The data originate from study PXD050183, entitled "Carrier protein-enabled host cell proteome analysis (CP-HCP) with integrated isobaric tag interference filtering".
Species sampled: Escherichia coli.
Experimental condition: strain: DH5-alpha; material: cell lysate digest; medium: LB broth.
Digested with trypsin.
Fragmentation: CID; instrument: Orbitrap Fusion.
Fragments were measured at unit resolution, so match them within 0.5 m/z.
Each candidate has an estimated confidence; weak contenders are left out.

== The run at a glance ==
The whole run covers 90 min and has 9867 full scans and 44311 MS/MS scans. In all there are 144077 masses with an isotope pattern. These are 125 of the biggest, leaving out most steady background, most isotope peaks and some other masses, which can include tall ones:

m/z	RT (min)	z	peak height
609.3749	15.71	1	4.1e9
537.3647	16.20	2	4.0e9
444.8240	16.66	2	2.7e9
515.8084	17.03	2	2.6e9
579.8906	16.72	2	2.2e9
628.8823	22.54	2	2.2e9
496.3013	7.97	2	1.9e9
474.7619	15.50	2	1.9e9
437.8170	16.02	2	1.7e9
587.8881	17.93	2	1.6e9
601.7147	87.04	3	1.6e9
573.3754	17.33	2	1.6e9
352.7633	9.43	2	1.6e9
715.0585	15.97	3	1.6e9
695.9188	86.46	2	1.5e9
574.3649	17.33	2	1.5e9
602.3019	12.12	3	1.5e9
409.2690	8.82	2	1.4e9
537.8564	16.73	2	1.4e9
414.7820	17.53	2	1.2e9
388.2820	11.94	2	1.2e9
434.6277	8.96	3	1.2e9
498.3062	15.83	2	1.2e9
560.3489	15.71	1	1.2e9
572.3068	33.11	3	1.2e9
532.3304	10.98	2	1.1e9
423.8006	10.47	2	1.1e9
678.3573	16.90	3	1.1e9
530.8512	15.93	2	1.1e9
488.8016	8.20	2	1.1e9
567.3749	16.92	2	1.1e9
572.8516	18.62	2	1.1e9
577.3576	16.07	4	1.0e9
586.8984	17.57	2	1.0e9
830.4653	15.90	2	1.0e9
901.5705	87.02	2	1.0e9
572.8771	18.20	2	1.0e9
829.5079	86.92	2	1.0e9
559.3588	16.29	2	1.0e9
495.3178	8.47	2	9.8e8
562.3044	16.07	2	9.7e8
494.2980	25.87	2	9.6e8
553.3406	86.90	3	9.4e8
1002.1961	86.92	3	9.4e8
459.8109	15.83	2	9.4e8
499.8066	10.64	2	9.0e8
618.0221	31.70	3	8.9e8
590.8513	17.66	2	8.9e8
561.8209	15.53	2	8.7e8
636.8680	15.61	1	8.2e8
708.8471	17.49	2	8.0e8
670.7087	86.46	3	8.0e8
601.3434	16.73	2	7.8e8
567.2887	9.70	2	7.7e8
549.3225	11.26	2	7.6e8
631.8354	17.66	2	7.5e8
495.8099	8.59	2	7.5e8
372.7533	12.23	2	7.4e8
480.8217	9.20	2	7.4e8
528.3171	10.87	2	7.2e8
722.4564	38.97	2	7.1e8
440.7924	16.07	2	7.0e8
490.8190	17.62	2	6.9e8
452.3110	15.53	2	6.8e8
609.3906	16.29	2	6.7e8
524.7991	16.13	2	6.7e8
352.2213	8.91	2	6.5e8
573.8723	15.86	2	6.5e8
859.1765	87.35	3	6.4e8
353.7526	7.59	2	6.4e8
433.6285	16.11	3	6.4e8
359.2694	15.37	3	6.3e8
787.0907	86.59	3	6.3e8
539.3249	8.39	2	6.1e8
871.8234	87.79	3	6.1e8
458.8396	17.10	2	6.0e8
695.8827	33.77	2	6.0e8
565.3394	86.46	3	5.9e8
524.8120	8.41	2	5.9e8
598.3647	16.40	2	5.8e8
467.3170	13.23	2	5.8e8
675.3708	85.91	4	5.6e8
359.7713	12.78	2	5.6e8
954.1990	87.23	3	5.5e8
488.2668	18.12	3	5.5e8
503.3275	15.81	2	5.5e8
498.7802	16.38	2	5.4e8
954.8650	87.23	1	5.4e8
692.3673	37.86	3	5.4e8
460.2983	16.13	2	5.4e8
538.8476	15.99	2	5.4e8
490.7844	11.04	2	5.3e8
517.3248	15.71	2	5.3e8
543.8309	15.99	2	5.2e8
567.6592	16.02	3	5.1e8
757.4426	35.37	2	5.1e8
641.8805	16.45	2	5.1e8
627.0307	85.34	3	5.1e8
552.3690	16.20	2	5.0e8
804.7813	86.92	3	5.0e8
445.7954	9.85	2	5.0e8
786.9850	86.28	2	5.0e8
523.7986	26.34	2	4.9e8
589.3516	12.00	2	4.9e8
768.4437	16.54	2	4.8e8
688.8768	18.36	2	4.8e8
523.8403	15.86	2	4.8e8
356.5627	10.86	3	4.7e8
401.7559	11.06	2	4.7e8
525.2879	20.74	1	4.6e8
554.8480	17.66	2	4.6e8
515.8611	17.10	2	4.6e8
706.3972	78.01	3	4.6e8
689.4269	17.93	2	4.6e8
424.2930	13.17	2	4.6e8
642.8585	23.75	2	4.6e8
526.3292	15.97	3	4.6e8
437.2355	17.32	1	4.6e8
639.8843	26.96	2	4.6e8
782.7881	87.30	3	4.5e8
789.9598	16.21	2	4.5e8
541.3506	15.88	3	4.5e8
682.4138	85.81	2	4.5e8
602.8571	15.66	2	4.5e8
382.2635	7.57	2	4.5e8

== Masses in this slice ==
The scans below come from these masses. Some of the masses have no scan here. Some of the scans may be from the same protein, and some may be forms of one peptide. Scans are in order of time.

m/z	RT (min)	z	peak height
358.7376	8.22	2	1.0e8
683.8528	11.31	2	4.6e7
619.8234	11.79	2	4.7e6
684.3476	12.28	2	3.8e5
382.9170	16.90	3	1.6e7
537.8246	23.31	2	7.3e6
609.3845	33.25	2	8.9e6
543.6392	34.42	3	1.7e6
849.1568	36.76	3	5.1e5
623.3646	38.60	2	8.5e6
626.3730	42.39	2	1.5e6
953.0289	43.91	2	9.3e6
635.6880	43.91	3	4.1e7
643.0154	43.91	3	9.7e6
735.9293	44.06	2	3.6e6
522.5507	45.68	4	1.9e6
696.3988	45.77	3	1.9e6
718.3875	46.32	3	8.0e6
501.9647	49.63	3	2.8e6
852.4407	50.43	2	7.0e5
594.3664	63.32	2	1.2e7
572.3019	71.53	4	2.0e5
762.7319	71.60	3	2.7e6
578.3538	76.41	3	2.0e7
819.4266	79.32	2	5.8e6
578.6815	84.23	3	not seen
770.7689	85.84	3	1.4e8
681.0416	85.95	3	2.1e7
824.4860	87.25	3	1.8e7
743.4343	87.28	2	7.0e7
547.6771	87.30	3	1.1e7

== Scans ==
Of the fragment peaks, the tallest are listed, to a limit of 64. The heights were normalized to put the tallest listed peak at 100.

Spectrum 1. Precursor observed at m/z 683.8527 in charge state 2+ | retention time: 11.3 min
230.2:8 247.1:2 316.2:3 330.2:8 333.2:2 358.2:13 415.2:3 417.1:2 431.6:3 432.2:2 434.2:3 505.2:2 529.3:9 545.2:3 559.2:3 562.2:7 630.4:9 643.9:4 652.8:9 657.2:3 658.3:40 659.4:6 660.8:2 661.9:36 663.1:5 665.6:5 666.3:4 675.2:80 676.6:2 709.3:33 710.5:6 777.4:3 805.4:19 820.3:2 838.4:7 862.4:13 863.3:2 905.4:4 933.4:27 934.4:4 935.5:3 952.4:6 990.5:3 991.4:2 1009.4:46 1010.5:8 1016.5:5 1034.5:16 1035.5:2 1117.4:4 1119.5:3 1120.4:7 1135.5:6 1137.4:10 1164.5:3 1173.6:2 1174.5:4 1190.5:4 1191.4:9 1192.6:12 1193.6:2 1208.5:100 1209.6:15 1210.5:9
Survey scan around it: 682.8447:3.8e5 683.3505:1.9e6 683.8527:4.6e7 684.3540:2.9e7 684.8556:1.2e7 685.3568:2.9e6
Sequences that fit:
1. [TMT6plex]-QGNEFGATTGR, 99%
Fragment annotation: 316.2 y3-NH3; 330.2 a1; 333.2 y3; 358.2 b1; 415.2 b2; 434.2 y4; 529.3 b3; 545.2 y6-NH3; 562.2 y6; 630.4 a4; 658.3 b4; 659.4 b4 M+1; 675.2 parent-H2O^2; 709.3 y7; 710.5 y7 M+1; 777.4 a5; 805.4 b5; 820.3 y8-H2O; 838.4 y8; 862.4 b6; 863.3 b6 M+1; 905.4 a7; 933.4 b7; 952.4 y9; 1009.4 y10; 1010.5 y10 M+1; 1016.5 b8-H2O; 1034.5 b8; 1035.5 b8 M+1; 1117.4 b9-H2O; 1135.5 b9; 1164.5 a10; 1174.5 b10-H2O; 1192.6 b10; 1193.6 b10 M+1

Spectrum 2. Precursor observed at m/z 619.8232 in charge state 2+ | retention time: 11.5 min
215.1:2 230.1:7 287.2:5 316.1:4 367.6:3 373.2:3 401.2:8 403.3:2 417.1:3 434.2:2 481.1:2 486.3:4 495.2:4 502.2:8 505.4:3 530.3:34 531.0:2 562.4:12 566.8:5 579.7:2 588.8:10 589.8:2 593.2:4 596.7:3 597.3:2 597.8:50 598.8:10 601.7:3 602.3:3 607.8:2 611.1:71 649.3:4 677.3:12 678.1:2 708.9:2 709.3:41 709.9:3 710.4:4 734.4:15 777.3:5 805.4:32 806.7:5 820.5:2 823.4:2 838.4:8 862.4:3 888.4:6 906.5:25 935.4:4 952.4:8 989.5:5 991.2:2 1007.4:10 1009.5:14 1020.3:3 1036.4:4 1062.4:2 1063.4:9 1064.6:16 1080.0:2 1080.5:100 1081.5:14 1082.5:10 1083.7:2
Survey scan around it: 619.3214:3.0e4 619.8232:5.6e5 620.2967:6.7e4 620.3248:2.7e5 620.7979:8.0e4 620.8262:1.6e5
Compared with scan 1, the neutral mass is about 128.06 Da lighter. Recurring here: that scan's y4, y6, y7, y8 and y9. Moved by the same mass: scan 1's b2 to 287.2 (b1 here), b3 to 401.2 (b2 here), b4 to 530.3 (b3 here), b5 to 677.3 (b4 here), b6 to 734.4 (b5 here).
Sequences that fit:
1. [TMT6plex]-GNEFGATTGR, 99%
Fragment annotation: 215.1 y2-NH3; 287.2 b1; 373.2 a2; 401.2 b2; 434.2 y4; 502.2 a3; 505.4 y5; 530.3 b3; 562.4 y6; 611.1 parent-H2O^2; 649.3 a4; 677.3 b4; 709.3 y7; 734.4 b5; 805.4 b6; 820.5 y8-H2O; 838.4 y8; 888.4 b7-H2O; 906.5 b7; 935.4 y9-NH3; 952.4 y9; 989.5 b8-H2O; 1007.4 b8; 1064.6 b9

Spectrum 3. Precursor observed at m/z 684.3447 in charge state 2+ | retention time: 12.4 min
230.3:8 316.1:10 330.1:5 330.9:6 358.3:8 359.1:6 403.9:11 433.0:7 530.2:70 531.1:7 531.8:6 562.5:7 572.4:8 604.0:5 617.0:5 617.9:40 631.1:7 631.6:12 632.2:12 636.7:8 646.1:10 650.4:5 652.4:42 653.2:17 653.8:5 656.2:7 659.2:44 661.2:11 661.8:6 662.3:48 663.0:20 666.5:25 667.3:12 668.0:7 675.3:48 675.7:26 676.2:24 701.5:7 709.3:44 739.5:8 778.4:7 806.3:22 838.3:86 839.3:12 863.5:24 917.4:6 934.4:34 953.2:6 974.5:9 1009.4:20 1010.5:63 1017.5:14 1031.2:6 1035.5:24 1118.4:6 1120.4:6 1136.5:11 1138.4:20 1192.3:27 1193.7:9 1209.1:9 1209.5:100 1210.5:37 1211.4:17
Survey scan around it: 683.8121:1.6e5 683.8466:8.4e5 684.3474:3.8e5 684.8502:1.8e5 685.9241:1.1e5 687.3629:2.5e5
Relative to scan 1, the neutral mass is about 0.98 Da heavier. The peaks in common include scan 1's b1, y7 and y8.
Sequences that fit:
1. [TMT6plex]-QGN[Deamidated]EFGATTGR, 90%
2. [TMT6plex]-Q[Deamidated]GNEFGATTGR, 5%
The doubt is over which residue is modified.
Fragment annotation (best match): 316.1 y3-NH3; 330.1 a1; 358.3 b1; 530.2 b3; 531.1 b3 M+1; 631.1 a4; 659.2 b4; 675.3 parent-H2O^2; 709.3 y7; 778.4 a5; 806.3 b5; 838.3 y8; 839.3 y8 M+1; 863.5 b6; 917.4 b7-NH3; 934.4 b7; 1010.5 y10; 1017.5 b8-H2O; 1035.5 b8; 1118.4 b9-H2O; 1136.5 b9; 1193.7 b10

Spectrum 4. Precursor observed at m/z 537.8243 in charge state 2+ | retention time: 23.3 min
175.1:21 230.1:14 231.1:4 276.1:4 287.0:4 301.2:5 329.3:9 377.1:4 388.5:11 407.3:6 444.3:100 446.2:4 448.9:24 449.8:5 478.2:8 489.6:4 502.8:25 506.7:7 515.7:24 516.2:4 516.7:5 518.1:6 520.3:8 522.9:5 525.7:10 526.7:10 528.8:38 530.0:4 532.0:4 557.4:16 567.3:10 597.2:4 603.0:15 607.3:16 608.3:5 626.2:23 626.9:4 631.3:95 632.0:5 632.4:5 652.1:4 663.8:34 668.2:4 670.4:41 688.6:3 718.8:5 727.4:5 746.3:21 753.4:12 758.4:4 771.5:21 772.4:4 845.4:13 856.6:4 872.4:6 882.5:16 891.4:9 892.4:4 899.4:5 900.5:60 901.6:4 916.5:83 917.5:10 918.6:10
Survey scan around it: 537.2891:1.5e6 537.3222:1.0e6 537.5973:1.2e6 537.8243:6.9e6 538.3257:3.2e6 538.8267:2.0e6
Sequences that fit:
1. [TMT6plex]-VDLLTER, 99%
Fragment annotation: 175.1 y1; 301.2 a1; 329.3 b1; 444.3 b2; 528.8 parent-H2O^2; 557.4 b3; 631.3 y5; 670.4 b4; 746.3 y6; 753.4 b5-H2O; 771.5 b5; 772.4 b5 M+1; 882.5 b6-H2O; 900.5 b6; 901.6 b6 M+1

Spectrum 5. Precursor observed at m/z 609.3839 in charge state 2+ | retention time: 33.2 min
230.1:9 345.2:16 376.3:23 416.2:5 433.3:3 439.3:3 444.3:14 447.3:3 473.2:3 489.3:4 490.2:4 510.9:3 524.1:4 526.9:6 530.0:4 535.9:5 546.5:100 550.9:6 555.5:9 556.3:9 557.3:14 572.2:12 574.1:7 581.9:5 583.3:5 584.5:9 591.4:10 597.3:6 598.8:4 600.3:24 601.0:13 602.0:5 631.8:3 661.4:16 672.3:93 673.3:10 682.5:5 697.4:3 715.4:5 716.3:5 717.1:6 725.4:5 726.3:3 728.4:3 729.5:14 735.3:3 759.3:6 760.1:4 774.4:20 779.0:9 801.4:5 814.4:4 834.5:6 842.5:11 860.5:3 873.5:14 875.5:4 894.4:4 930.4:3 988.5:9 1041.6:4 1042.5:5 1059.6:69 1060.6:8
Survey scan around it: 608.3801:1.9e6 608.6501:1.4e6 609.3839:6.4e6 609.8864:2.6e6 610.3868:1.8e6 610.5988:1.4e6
Sequences that fit:
1. [TMT6plex]-DVLDGLK[TMT6plex], 99%
Fragment annotation: 345.2 b1; 376.3 y1; 416.2 a2; 444.3 b2; 489.3 y2; 546.5 y3; 557.3 b3; 600.3 parent-H2O^2; 661.4 y4; 672.3 b4; 673.3 b4 M+1; 729.5 b5; 774.4 y5; 842.5 b6; 873.5 y6

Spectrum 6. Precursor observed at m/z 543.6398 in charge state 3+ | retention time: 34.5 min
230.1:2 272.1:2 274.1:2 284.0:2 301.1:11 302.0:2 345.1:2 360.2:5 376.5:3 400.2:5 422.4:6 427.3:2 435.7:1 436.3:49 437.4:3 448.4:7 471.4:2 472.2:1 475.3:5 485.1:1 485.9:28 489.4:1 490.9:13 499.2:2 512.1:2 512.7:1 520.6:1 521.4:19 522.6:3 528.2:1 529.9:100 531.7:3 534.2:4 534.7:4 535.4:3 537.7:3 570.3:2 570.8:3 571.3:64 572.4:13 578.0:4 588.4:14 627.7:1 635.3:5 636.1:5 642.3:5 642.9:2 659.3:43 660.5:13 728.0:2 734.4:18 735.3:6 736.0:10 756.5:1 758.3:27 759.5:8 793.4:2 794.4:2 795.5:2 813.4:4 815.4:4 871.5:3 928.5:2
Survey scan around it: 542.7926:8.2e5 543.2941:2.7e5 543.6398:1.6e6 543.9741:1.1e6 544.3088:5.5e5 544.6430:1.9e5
Sequences that fit:
1. [TMT6plex]-ILDYHVALDNAR, 99%
Fragment annotation: 360.2 y3; 436.3 b5^2; 448.4 y8^2; 475.3 y4; 485.9 b6^2; 521.4 b7^2; 529.9 y9^2; 570.3 y5-H2O; 571.3 b3; 572.4 b3 M+1; 588.4 y5; 642.3 y6-NH3; 659.3 y6; 728.0 b11^2; 734.4 b4; 735.3 b4 M+1; 758.3 y7; 759.5 y7 M+1; 871.5 b5

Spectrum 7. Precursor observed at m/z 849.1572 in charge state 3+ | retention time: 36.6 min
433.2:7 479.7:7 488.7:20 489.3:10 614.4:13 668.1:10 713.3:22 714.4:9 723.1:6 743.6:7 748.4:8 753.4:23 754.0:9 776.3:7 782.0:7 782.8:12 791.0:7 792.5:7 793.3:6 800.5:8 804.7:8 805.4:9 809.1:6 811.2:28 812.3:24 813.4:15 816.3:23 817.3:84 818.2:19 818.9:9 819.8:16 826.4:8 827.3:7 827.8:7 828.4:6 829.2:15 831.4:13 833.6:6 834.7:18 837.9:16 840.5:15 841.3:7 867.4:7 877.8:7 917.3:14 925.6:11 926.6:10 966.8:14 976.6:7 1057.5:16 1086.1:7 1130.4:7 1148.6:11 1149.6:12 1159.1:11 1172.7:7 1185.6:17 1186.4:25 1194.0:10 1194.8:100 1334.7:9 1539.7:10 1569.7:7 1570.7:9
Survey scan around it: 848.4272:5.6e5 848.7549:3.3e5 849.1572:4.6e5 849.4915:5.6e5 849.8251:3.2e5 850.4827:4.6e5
Sequences that fit:
1. [TMT6plex]-GNNVVVLGTQWGDEGK[TMT6plex]GK[TMT6plex], 99%
Fragment annotation: 433.2 y2; 614.4 b4; 668.1 y8^2; 713.3 b5; 714.4 b5 M+1; 754.0 y17^3; 776.3 b13-H2O^2; 782.8 y10^2; 811.2 y11^2; 867.4 y12^2; 917.3 y13^2; 925.6 b7; 966.8 y14^2; 976.6 y5; 1057.5 b16^2; 1148.6 y7; 1334.7 y8; 1569.7 b13

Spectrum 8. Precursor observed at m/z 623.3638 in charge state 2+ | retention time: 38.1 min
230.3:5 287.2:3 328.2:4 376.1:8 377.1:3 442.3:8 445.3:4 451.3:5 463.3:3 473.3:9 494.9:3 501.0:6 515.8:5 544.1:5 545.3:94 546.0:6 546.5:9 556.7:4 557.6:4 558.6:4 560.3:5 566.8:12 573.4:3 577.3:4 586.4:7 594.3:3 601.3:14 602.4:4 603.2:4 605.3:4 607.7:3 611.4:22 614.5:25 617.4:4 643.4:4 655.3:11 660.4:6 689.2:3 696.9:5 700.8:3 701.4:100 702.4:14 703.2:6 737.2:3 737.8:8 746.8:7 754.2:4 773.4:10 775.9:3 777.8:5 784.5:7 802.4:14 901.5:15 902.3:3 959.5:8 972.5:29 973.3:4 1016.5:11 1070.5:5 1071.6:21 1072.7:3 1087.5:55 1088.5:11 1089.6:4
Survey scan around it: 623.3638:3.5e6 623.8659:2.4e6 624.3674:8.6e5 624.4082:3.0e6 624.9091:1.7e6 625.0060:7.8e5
Sequences that fit:
1. [TMT6plex]-GWLDTVAVR, 99%
Fragment annotation: 287.2 b1; 328.2 y3-NH3; 445.3 a2; 473.3 b2; 545.3 y5; 586.4 b3; 614.5 parent-H2O^2; 660.4 y6; 701.4 b4; 702.4 b4 M+1; 773.4 y7; 784.5 b5-H2O; 802.4 b5; 901.5 b6; 902.3 b6 M+1; 959.5 y8; 972.5 b7; 973.3 b7 M+1; 1071.6 b8; 1072.7 b8 M+1

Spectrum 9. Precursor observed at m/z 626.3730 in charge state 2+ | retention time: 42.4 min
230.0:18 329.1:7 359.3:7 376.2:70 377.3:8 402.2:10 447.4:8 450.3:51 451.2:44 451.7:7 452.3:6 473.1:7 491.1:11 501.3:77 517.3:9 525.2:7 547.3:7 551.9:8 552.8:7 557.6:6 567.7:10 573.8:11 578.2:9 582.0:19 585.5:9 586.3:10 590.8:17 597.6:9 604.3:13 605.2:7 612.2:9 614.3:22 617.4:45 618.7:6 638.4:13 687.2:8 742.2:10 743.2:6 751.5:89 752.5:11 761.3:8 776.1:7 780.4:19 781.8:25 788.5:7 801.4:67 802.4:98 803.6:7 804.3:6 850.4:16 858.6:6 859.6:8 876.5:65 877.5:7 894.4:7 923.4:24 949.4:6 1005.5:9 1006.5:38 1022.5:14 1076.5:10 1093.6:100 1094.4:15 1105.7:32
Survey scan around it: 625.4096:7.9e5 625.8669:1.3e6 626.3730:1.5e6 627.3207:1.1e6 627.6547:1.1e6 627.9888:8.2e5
Sequences that fit:
1. [TMT6plex]-VGDLFDK[TMT6plex], 95%
Fragment annotation: 329.1 b1; 359.3 y1-NH3; 376.2 y1; 377.3 y1 M+1; 501.3 b3; 614.3 b4; 617.4 parent-H2O^2; 638.4 y3; 751.5 y4; 752.5 y4 M+1; 876.5 b6; 877.5 b6 M+1; 923.4 y6

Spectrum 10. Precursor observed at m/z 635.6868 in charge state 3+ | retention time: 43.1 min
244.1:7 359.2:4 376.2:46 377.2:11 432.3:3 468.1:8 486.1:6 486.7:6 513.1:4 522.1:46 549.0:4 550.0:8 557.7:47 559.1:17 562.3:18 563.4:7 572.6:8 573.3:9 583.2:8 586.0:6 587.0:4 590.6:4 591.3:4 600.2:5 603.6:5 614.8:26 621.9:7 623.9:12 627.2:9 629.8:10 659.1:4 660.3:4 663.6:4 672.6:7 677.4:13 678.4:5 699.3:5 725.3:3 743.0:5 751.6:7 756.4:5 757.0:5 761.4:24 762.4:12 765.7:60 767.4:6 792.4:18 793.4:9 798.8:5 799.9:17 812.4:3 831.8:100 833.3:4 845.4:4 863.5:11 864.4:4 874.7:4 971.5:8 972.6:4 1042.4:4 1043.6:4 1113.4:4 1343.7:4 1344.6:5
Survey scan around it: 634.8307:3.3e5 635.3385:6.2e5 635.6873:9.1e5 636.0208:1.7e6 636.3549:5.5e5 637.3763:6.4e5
Sequences that fit:
1. [TMT6plex]-EVTTTPLAADDWK[TMT6plex], 99%
Fragment annotation: 376.2 y1; 377.2 y1 M+1; 432.3 y5^2; 468.1 y6^2; 522.1 b8^2; 557.7 b9^2; 562.3 y2; 563.4 y2 M+1; 629.8 parent-H2O^3; 677.4 y3; 678.4 y3 M+1; 756.4 b12-H2O^2; 761.4 b5; 762.4 b5 M+1; 765.7 b12^2; 792.4 y4; 793.4 y4 M+1; 845.4 y5-H2O; 863.5 y5; 864.4 y5 M+1; 971.5 b7; 972.6 b7 M+1; 1343.7 b11

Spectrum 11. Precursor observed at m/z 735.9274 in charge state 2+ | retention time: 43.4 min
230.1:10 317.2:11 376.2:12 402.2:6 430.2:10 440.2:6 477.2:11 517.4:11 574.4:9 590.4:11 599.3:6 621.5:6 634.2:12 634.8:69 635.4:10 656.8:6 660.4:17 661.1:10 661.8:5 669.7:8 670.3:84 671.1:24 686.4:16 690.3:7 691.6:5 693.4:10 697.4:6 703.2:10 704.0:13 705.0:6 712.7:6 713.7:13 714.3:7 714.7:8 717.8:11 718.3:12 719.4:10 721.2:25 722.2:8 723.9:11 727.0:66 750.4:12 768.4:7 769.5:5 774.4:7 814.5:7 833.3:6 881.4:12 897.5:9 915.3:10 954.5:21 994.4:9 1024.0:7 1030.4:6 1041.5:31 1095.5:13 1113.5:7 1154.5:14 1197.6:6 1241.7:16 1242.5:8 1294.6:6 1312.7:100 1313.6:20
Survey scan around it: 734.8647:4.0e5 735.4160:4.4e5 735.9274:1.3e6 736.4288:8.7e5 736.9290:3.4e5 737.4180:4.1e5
Sequences that fit:
1. [TMT6plex]-SLSGFC[Carbamidomethyl]LTK[TMT6plex], 99%
Fragment annotation: 317.2 b1; 376.2 y1; 402.2 a2; 430.2 b2; 440.2 y5-H2O^2; 477.2 y2; 517.4 b3; 574.4 b4; 590.4 y3; 693.4 a5; 721.2 b5; 722.2 b5 M+1; 727.0 parent-H2O^2; 750.4 y4; 881.4 b6; 897.5 y5; 954.5 y6; 994.4 b7; 1041.5 y7; 1095.5 b8; 1154.5 y8

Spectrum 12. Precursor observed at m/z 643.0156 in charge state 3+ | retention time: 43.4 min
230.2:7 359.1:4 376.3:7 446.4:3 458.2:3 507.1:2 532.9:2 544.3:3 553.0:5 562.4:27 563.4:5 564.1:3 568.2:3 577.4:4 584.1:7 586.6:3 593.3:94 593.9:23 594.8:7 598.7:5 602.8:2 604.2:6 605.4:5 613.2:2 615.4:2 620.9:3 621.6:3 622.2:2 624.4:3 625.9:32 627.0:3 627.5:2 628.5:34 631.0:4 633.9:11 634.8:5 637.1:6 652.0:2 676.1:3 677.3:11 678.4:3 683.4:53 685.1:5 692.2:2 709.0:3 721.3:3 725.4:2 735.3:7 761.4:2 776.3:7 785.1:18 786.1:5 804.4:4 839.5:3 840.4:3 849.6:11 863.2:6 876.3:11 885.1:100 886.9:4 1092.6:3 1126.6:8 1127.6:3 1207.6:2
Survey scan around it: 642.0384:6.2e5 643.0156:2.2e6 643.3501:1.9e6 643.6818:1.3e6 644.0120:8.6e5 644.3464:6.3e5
Compared with scan 10, this peptide measures about 21.99 Da heavier. Recurring here: scan 10's b5, y1, y2 and y3. Moved by the same mass: scan 10's y5 to 885.1.
Sequences that fit:
1. [TMT6plex]-EVTTTPLAADDWK[TMT6plex] plus a sodium ion in place of a proton (+21.982 Da), site not determined, 90%
Fragment annotation: 359.1 b1; 376.3 y1; 458.2 b2; 544.3 y2-H2O; 562.4 y2; 563.4 y2 M+1; 625.9 b10^2; 677.3 y3; 678.4 y3 M+1; 683.4 b11^2; 685.1 y10^2; 735.3 y11^2; 761.4 b5; 785.1 y12^2; 885.1 y5

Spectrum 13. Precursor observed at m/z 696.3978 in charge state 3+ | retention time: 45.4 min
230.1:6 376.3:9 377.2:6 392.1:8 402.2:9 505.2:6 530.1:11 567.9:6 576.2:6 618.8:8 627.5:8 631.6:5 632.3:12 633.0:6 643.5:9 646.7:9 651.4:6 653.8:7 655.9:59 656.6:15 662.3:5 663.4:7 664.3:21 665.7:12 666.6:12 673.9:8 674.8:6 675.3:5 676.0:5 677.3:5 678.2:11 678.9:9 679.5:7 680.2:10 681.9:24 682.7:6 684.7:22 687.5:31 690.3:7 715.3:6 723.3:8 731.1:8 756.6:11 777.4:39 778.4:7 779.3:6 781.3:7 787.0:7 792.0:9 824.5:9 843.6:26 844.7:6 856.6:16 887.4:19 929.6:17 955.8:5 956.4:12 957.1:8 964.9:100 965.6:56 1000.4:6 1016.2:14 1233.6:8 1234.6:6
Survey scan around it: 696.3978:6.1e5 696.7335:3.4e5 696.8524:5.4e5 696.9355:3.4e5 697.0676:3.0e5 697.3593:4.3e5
Sequences that fit:
1. [TMT6plex]-GDLFDK[TMT6plex]ETFAEK[TMT6plex], 99%
Fragment annotation: 376.3 y1; 402.2 b2; 505.2 y2; 567.9 b6^2; 576.2 y3; 632.3 b7^2; 655.9 y7^2; 662.3 b4; 673.9 b8-H2O^2; 723.3 y4; 756.6 b9^2; 777.4 b5; 778.4 b5 M+1; 787.0 y9^2; 792.0 b10^2; 824.5 y5; 843.6 y10^2; 856.6 b11^2

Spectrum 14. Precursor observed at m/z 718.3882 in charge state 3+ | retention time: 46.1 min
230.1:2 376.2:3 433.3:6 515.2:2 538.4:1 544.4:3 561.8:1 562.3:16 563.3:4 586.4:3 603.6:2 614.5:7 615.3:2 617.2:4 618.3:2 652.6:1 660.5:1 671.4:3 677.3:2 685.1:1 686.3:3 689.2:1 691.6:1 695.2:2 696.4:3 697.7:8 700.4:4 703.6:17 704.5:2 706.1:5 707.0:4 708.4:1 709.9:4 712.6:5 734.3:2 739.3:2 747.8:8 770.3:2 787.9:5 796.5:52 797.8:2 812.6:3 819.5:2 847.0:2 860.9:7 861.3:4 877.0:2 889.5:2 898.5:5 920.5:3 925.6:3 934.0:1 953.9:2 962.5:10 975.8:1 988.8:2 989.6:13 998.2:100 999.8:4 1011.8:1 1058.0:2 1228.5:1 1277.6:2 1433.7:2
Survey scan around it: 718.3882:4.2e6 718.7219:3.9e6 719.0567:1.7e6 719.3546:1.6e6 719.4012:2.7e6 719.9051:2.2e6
Sequences that fit: no peptide assigned

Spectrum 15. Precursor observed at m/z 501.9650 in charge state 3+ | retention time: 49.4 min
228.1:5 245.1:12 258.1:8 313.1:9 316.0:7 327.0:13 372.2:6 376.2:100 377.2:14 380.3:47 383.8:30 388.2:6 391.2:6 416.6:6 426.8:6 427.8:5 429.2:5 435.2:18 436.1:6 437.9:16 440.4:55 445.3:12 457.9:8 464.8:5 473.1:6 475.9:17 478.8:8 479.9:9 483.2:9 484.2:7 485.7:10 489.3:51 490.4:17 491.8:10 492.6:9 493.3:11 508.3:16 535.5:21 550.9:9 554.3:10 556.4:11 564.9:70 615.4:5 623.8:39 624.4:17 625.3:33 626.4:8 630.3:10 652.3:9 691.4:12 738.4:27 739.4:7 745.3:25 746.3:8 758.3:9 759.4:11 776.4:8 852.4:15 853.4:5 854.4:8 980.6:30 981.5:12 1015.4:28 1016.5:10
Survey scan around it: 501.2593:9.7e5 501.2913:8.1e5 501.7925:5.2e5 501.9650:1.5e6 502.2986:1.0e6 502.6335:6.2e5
Sequences that fit:
1. SGLPQAALNYIK[TMT6plex], 99%
Fragment annotation: 245.1 y2^2; 258.1 b3; 313.1 b7^2; 376.2 y1; 377.2 y1 M+1; 383.8 y4^2; 426.8 b9^2; 440.4 y5^2; 475.9 y6^2; 483.2 b5; 489.3 y2; 490.4 y2 M+1; 508.3 b10^2; 554.3 b6; 564.9 b11^2; 623.8 y9^2; 625.3 b7; 626.4 b7 M+1; 652.3 y3; 738.4 b8; 739.4 b8 M+1; 852.4 b9; 853.4 b9 M+1; 1015.4 b10; 1016.5 b10 M+1

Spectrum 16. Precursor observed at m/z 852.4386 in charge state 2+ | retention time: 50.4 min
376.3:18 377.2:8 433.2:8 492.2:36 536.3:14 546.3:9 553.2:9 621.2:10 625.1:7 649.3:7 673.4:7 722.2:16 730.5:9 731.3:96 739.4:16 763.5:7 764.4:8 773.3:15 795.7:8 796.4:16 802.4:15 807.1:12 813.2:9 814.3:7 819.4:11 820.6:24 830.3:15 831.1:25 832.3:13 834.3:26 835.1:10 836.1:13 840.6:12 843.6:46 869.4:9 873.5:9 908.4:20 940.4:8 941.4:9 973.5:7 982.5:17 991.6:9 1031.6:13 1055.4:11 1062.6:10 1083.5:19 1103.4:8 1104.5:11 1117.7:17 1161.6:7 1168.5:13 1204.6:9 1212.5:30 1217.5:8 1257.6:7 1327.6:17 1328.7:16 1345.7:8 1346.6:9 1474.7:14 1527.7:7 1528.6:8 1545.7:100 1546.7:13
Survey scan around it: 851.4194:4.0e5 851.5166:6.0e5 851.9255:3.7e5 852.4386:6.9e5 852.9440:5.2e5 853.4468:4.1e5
Sequences that fit:
1. [TMT6plex]-FDETGEFLC[Carbamidomethyl]K[TMT6plex], 99%
Fragment annotation: 376.3 y1; 377.2 b1; 492.2 b2; 536.3 y2; 621.2 b3; 649.3 y3; 722.2 b4; 796.4 y4; 843.6 parent-H2O^2; 908.4 b6; 982.5 y6; 1055.4 b7; 1083.5 y7; 1168.5 b8; 1212.5 y8; 1327.6 y9

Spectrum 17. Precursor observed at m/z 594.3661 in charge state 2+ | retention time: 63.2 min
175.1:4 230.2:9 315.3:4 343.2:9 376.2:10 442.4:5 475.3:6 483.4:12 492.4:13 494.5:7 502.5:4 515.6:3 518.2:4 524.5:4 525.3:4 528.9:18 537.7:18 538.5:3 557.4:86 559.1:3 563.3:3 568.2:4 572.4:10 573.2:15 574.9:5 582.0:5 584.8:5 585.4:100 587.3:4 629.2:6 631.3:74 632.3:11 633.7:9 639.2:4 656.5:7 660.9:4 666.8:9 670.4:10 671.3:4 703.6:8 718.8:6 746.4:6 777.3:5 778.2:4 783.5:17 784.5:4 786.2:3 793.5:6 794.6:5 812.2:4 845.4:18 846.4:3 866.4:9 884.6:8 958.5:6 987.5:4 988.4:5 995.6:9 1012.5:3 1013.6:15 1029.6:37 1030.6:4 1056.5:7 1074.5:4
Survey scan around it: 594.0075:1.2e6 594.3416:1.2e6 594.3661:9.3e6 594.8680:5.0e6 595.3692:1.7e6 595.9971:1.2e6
Relative to scan 4, the neutral mass is about 113.08 Da heavier. Shared peaks include that scan's y1, y5 and y6. Shifted by that mass: scan 4's b1 to 442.4 (b2 here), b2 to 557.4 (b3 here), b3 to 670.4 (b4 here), b4 to 783.5 (b5 here), b5 to 884.6 (b6 here).
Sequences that fit:
1. [TMT6plex]-IVDLLTER, 99%
Fragment annotation: 175.1 y1; 315.3 a1; 343.2 b1; 442.4 b2; 518.2 y4; 557.4 b3; 585.4 parent-H2O^2; 631.3 y5; 632.3 y5 M+1; 670.4 b4; 671.3 b4 M+1; 746.4 y6; 783.5 b5; 784.5 b5 M+1; 845.4 y7; 846.4 y7 M+1; 866.4 b6-H2O; 884.6 b6; 995.6 b7-H2O; 1013.6 b7

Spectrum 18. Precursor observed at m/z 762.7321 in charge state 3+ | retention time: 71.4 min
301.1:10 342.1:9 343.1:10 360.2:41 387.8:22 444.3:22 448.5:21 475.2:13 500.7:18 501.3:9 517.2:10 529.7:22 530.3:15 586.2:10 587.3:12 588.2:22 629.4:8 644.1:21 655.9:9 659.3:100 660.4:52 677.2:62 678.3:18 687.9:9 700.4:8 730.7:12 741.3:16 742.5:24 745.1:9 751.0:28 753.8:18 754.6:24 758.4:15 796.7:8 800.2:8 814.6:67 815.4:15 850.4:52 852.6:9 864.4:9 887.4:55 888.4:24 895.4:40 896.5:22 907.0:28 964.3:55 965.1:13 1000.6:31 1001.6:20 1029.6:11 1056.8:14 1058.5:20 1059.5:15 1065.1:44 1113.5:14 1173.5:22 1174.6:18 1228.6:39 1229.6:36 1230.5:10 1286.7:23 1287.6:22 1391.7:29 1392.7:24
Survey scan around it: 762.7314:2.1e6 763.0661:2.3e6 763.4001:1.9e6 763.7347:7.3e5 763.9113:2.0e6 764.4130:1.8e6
Against scan 6, the neutral mass is about 657.28 Da heavier. Recurring here: scan 6's y3, y4, y5, y6, y7 and y9^2. Shifted by that mass, divided by the ion's charge: scan 6's b3 to 1228.6 (b9 here), b4 to 1391.7 (b10 here), b6^2 to 814.6 (b12^2 here), b7^2 to 850.4 (b13^2 here), b11^2 to 1056.8 (b17^2 here).
Sequences that fit:
1. [TMT6plex]-SEAC[Carbamidomethyl]PLILDYHVALDNAR, 99%
Fragment annotation: 343.1 y3-NH3; 360.2 y3; 475.2 y4; 517.2 b3; 529.7 y9^2; 587.3 y10^2; 588.2 y5; 644.1 y11^2; 659.3 y6; 660.4 y6 M+1; 677.2 b4; 678.3 b4 M+1; 700.4 y12^2; 741.3 y7-NH3; 758.4 y7; 814.6 b12^2; 850.4 b13^2; 887.4 b6; 888.4 b6 M+1; 895.4 y8; 896.5 y8 M+1; 907.0 b14^2; 964.3 b15^2; 1000.6 b7; 1001.6 b7 M+1; 1056.8 b17^2; 1058.5 y9; 1059.5 y9 M+1; 1113.5 b8; 1173.5 y10; 1174.6 y10 M+1; 1228.6 b9; 1229.6 b9 M+1; 1286.7 y11; 1287.6 y11 M+1; 1391.7 b10; 1392.7 b10 M+1

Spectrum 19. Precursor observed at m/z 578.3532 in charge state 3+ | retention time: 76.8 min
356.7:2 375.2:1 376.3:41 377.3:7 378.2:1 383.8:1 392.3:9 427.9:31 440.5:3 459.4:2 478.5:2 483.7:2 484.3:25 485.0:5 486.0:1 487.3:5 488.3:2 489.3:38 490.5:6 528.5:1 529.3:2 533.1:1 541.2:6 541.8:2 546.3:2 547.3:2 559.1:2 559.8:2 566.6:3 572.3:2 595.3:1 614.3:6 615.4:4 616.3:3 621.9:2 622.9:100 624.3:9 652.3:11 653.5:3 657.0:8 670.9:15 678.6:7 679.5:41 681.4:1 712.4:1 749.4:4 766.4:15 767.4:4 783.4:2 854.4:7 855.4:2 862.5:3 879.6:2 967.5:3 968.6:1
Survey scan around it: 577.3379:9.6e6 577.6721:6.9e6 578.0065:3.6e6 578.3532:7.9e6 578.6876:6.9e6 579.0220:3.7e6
Against scan 15, the neutral mass is about 229.16 Da heavier. Recurring here: scan 15's y1, y2, y3 and y9^2. Shifted by that mass, divided by the ion's charge: scan 15's b3 to 487.3, b6 to 783.4, b7 to 854.4, b7^2 to 427.9, b8 to 967.5.
Sequences that fit:
1. [TMT6plex]-SGLPQAALNYIK[TMT6plex], 99%
Fragment annotation: 376.3 y1; 377.3 y1 M+1; 392.3 b6^2; 427.9 b7^2; 484.3 b8^2; 487.3 b3; 488.3 b3 M+1; 489.3 y2; 490.5 y2 M+1; 622.9 b10^2; 624.3 y9^2; 652.3 y3; 653.5 y3 M+1; 679.5 b11^2; 766.4 y4; 767.4 y4 M+1; 783.4 b6; 854.4 b7; 855.4 b7 M+1; 862.5 y5-NH3; 879.6 y5; 967.5 b8; 968.6 b8 M+1

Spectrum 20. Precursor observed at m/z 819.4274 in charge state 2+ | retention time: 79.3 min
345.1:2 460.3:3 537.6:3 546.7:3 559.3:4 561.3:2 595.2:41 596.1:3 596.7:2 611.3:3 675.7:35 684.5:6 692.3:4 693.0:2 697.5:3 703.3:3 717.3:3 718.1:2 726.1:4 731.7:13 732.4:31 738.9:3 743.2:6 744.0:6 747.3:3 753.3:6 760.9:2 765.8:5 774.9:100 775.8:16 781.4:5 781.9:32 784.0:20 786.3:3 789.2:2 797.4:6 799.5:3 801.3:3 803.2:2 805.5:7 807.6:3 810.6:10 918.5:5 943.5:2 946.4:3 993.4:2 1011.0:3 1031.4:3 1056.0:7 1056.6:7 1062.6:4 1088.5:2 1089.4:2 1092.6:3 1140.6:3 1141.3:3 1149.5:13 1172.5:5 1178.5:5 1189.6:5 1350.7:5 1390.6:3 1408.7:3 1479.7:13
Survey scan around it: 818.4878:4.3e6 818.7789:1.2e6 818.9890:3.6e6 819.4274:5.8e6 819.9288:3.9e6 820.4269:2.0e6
Sequences that fit:
1. [TMT6plex]-TETMILRDPFDA, 95%
Fragment annotation: 460.3 b2; 561.3 b3; 595.2 b8^2; 692.3 b4; 703.3 y6-NH3; 774.9 b11^2; 805.5 b5; 810.6 parent-H2O^2; 918.5 b6; 946.4 y8; 1056.6 b7-H2O; 1172.5 b8-NH3; 1178.5 y10; 1189.6 b8

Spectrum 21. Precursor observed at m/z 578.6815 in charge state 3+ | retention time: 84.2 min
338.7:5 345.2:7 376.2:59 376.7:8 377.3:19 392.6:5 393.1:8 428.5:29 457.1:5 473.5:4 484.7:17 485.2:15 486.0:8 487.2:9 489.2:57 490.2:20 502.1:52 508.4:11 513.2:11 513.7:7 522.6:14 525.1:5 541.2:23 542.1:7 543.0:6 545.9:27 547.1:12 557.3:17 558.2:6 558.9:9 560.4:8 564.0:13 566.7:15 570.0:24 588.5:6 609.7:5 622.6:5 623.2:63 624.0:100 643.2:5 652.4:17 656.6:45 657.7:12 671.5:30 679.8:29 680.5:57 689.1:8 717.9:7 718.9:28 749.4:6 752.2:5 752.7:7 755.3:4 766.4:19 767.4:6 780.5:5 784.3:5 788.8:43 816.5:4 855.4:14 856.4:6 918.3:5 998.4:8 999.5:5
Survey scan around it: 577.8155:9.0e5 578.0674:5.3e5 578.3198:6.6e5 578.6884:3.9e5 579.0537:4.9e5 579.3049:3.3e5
Against scan 19, the neutral mass is about 0.98 Da heavier. Recurring here: that scan's b3, b8^2, b10^2, b11^2, y1, y2, y3 and y4.
Sequences that fit:
1. [TMT6plex]-SGLPQ[Deamidated]AALNYIK[TMT6plex], 90%
Fragment annotation: 376.2 y1; 428.5 b7^2; 484.7 b8^2; 487.2 b3; 489.2 y2; 490.2 y2 M+1; 623.2 b10^2; 652.4 y3; 679.8 b11^2; 749.4 y4-NH3; 766.4 y4; 784.3 b6; 855.4 b7; 856.4 b7 M+1

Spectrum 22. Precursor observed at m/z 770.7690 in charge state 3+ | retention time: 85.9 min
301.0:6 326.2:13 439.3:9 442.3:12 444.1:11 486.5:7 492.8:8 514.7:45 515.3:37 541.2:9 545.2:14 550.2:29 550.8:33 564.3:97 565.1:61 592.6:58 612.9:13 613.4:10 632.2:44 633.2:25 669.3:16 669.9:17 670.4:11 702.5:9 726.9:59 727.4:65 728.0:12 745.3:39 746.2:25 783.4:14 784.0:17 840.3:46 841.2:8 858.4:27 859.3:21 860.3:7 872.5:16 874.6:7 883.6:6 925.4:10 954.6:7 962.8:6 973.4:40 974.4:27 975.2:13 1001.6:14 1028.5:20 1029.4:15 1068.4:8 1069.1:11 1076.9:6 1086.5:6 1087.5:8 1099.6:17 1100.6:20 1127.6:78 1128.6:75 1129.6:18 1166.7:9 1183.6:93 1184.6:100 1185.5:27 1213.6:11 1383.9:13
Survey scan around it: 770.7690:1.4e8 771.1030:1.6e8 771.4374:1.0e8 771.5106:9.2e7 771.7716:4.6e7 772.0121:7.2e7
Sequences that fit:
1. [TMT6plex]-RIEELTGVPIDIISTGPDR, 99%
Fragment annotation: 444.1 y4; 486.5 b6^2; 514.7 b7^2; 545.2 y5; 564.3 b8^2; 592.6 y11^2; 612.9 b9^2; 632.2 y6; 669.9 b10^2; 726.9 b11^2; 745.3 y7; 783.4 b12^2; 840.3 b13^2; 858.4 y8; 874.6 b14-H2O^2; 883.6 b14^2; 973.4 y9; 974.4 y9 M+1; 1028.5 b7; 1029.4 b7 M+1; 1069.1 b18^2; 1086.5 y10; 1099.6 a8; 1127.6 b8; 1183.6 y11

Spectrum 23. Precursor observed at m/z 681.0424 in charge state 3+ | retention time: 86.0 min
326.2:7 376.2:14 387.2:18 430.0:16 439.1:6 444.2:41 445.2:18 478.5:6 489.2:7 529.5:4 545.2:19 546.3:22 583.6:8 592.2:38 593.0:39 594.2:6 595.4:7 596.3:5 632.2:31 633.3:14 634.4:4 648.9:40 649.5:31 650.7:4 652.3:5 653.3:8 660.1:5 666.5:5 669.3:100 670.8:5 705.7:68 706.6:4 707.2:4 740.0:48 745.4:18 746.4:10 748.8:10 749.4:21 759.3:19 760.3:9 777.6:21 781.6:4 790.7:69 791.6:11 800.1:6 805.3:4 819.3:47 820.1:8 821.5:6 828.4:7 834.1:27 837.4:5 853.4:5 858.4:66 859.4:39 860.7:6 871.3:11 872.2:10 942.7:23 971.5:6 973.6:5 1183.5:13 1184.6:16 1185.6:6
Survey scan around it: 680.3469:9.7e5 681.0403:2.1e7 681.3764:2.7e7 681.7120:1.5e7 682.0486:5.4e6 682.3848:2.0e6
Against scan 22, the neutral mass is about 269.18 Da lighter. Shared peaks include that scan's y4, y5, y6 and y7. Shifted by that mass, divided by the ion's charge: scan 22's b7 to 759.3 (b5 here), b12^2 to 648.9 (b10^2 here), b13^2 to 705.7 (b11^2 here), b14^2 to 749.4 (b12^2 here).
Sequences that fit:
1. [TMT6plex]-EELTGVPIDIISTGPDR, 99%
Fragment annotation: 387.2 y3; 444.2 y4; 545.2 y5; 592.2 y11^2 or b9^2; 632.2 y6; 633.3 y6 M+1; 648.9 b10^2; 670.8 y13^2; 705.7 b11^2; 740.0 b12-H2O^2; 745.4 y7; 746.4 y7 M+1; 749.4 b12^2; 759.3 b5; 760.3 b5 M+1; 777.6 y15^2; 858.4 y8 or b6; 1183.5 y11 or b9

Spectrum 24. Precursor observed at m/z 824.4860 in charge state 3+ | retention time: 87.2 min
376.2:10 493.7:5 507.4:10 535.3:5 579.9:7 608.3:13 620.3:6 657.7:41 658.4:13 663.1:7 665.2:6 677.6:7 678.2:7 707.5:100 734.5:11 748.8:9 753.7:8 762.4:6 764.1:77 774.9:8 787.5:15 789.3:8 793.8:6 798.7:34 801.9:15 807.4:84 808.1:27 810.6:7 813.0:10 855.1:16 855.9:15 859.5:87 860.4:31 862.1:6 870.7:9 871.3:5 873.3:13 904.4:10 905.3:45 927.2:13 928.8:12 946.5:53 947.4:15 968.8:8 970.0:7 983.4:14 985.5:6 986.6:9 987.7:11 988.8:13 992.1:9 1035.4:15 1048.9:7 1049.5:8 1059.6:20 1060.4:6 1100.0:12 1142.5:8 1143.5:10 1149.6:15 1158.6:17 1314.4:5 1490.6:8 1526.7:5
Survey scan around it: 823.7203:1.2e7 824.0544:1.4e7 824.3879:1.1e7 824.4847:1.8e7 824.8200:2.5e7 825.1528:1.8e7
Sequences that fit:
1. [TMT6plex]-ENVTSIIGNGVVLSPAALMK[TMT6plex], 99%
Fragment annotation: 376.2 y1; 493.7 b7^2; 507.4 y2; 579.9 y9^2; 608.3 b10^2; 620.3 y3; 657.7 y11^2 or b11^2; 734.5 y13-H2O^2; 762.4 y5; 807.4 b14^2; 859.5 y6; 860.4 y6 M+1; 873.3 b6; 946.5 y7; 947.4 y7 M+1; 983.4 b18^2; 986.6 b7; 1059.6 y8; 1060.4 y8 M+1; 1158.6 y9

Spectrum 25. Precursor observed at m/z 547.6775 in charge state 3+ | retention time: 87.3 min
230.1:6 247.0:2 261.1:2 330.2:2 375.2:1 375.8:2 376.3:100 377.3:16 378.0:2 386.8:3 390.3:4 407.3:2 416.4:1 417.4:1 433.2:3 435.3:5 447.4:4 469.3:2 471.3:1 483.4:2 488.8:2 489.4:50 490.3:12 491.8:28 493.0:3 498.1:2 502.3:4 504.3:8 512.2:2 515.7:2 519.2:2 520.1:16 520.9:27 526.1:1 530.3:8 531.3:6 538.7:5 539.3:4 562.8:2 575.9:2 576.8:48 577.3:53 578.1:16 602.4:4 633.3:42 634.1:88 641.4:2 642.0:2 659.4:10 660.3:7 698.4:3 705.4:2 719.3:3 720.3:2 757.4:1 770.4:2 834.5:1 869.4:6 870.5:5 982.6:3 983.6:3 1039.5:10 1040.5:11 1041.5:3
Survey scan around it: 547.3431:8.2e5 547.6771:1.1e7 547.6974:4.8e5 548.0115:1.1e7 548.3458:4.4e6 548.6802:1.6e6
Sequences that fit:
1. [TMT6plex]-YVDYVLGILK[TMT6plex], 99%
Fragment annotation: 330.2 y4^2; 376.3 y1; 377.3 y1 M+1; 386.8 y5^2; 435.3 b5^2; 489.4 y2; 490.3 y2 M+1; 491.8 b6^2; 520.1 b7^2; 577.3 b8^2; 602.4 y3; 633.3 b9^2; 659.4 y4; 770.4 b4; 869.4 b5; 982.6 b6; 1039.5 b7

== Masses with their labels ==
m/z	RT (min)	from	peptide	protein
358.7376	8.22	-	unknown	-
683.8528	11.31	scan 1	[TMT6plex]-QGNEFGATTGR	purA
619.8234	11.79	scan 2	[TMT6plex]-GNEFGATTGR	purA
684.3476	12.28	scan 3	[TMT6plex]-QGN[Deamidated]EFGATTGR (site uncertain)	purA
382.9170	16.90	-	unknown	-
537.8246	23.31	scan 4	[TMT6plex]-VDLLTER	purA
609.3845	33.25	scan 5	[TMT6plex]-DVLDGLK[TMT6plex]	purA (or a close relative)
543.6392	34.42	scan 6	[TMT6plex]-ILDYHVALDNAR	purA
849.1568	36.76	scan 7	[TMT6plex]-GNNVVVLGTQWGDEGK[TMT6plex]GK[TMT6plex]	purA
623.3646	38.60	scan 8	[TMT6plex]-GWLDTVAVR	purA
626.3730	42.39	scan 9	[TMT6plex]-VGDLFDK[TMT6plex]	purA
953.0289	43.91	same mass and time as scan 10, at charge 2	[TMT6plex]-EVTTTPLAADDWK[TMT6plex]	purA
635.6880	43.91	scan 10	[TMT6plex]-EVTTTPLAADDWK[TMT6plex]	purA
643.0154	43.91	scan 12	[TMT6plex]-EVTTTPLAADDWK[TMT6plex] with a sodium ion in place of a proton (+21.982 Da) (unlocalised)	purA
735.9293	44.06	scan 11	[TMT6plex]-SLSGFC[Carbamidomethyl]LTK[TMT6plex]	purA
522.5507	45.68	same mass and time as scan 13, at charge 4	[TMT6plex]-GDLFDK[TMT6plex]ETFAEK[TMT6plex]	purA
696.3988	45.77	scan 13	[TMT6plex]-GDLFDK[TMT6plex]ETFAEK[TMT6plex]	purA
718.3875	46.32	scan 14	unknown	-
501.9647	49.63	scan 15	SGLPQAALNYIK[TMT6plex]	purA
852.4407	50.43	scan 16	[TMT6plex]-FDETGEFLC[Carbamidomethyl]K[TMT6plex]	purA
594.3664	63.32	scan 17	[TMT6plex]-IVDLLTER	purA
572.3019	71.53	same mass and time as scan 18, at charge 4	[TMT6plex]-SEAC[Carbamidomethyl]PLILDYHVALDNAR	purA
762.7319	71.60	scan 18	[TMT6plex]-SEAC[Carbamidomethyl]PLILDYHVALDNAR	purA
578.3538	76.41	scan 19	[TMT6plex]-SGLPQAALNYIK[TMT6plex]	purA
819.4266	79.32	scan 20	[TMT6plex]-TETMILRDPFDA	purA
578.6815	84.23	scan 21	[TMT6plex]-SGLPQ[Deamidated]AALNYIK[TMT6plex]	purA
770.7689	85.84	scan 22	[TMT6plex]-RIEELTGVPIDIISTGPDR	purA
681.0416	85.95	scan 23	[TMT6plex]-EELTGVPIDIISTGPDR	purA
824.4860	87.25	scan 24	[TMT6plex]-ENVTSIIGNGVVLSPAALMK[TMT6plex]	purA
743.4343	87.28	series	likely an ethoxylated polymer, in a series with steps of C2H4O	-
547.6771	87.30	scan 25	[TMT6plex]-YVDYVLGILK[TMT6plex]	purA

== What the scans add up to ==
- Scans 1, 2, 3, 4, 5, 6, 7, 8, 9, 10, 11, 12, 13, 15, 16, 17, 18, 19, 20, 21, 22, 23, 24 and 25: 20 peptides of Adenylosuccinate synthetase (purA, P0A7D6). These scans cover residues 2-27, 63-82, 101-118, 149-161, 259-268, 284-304, 309-317, 324-332, 334-340, 355-367 and 390-432 of its 432 residues. 1 of the peptides could also come from a close relative.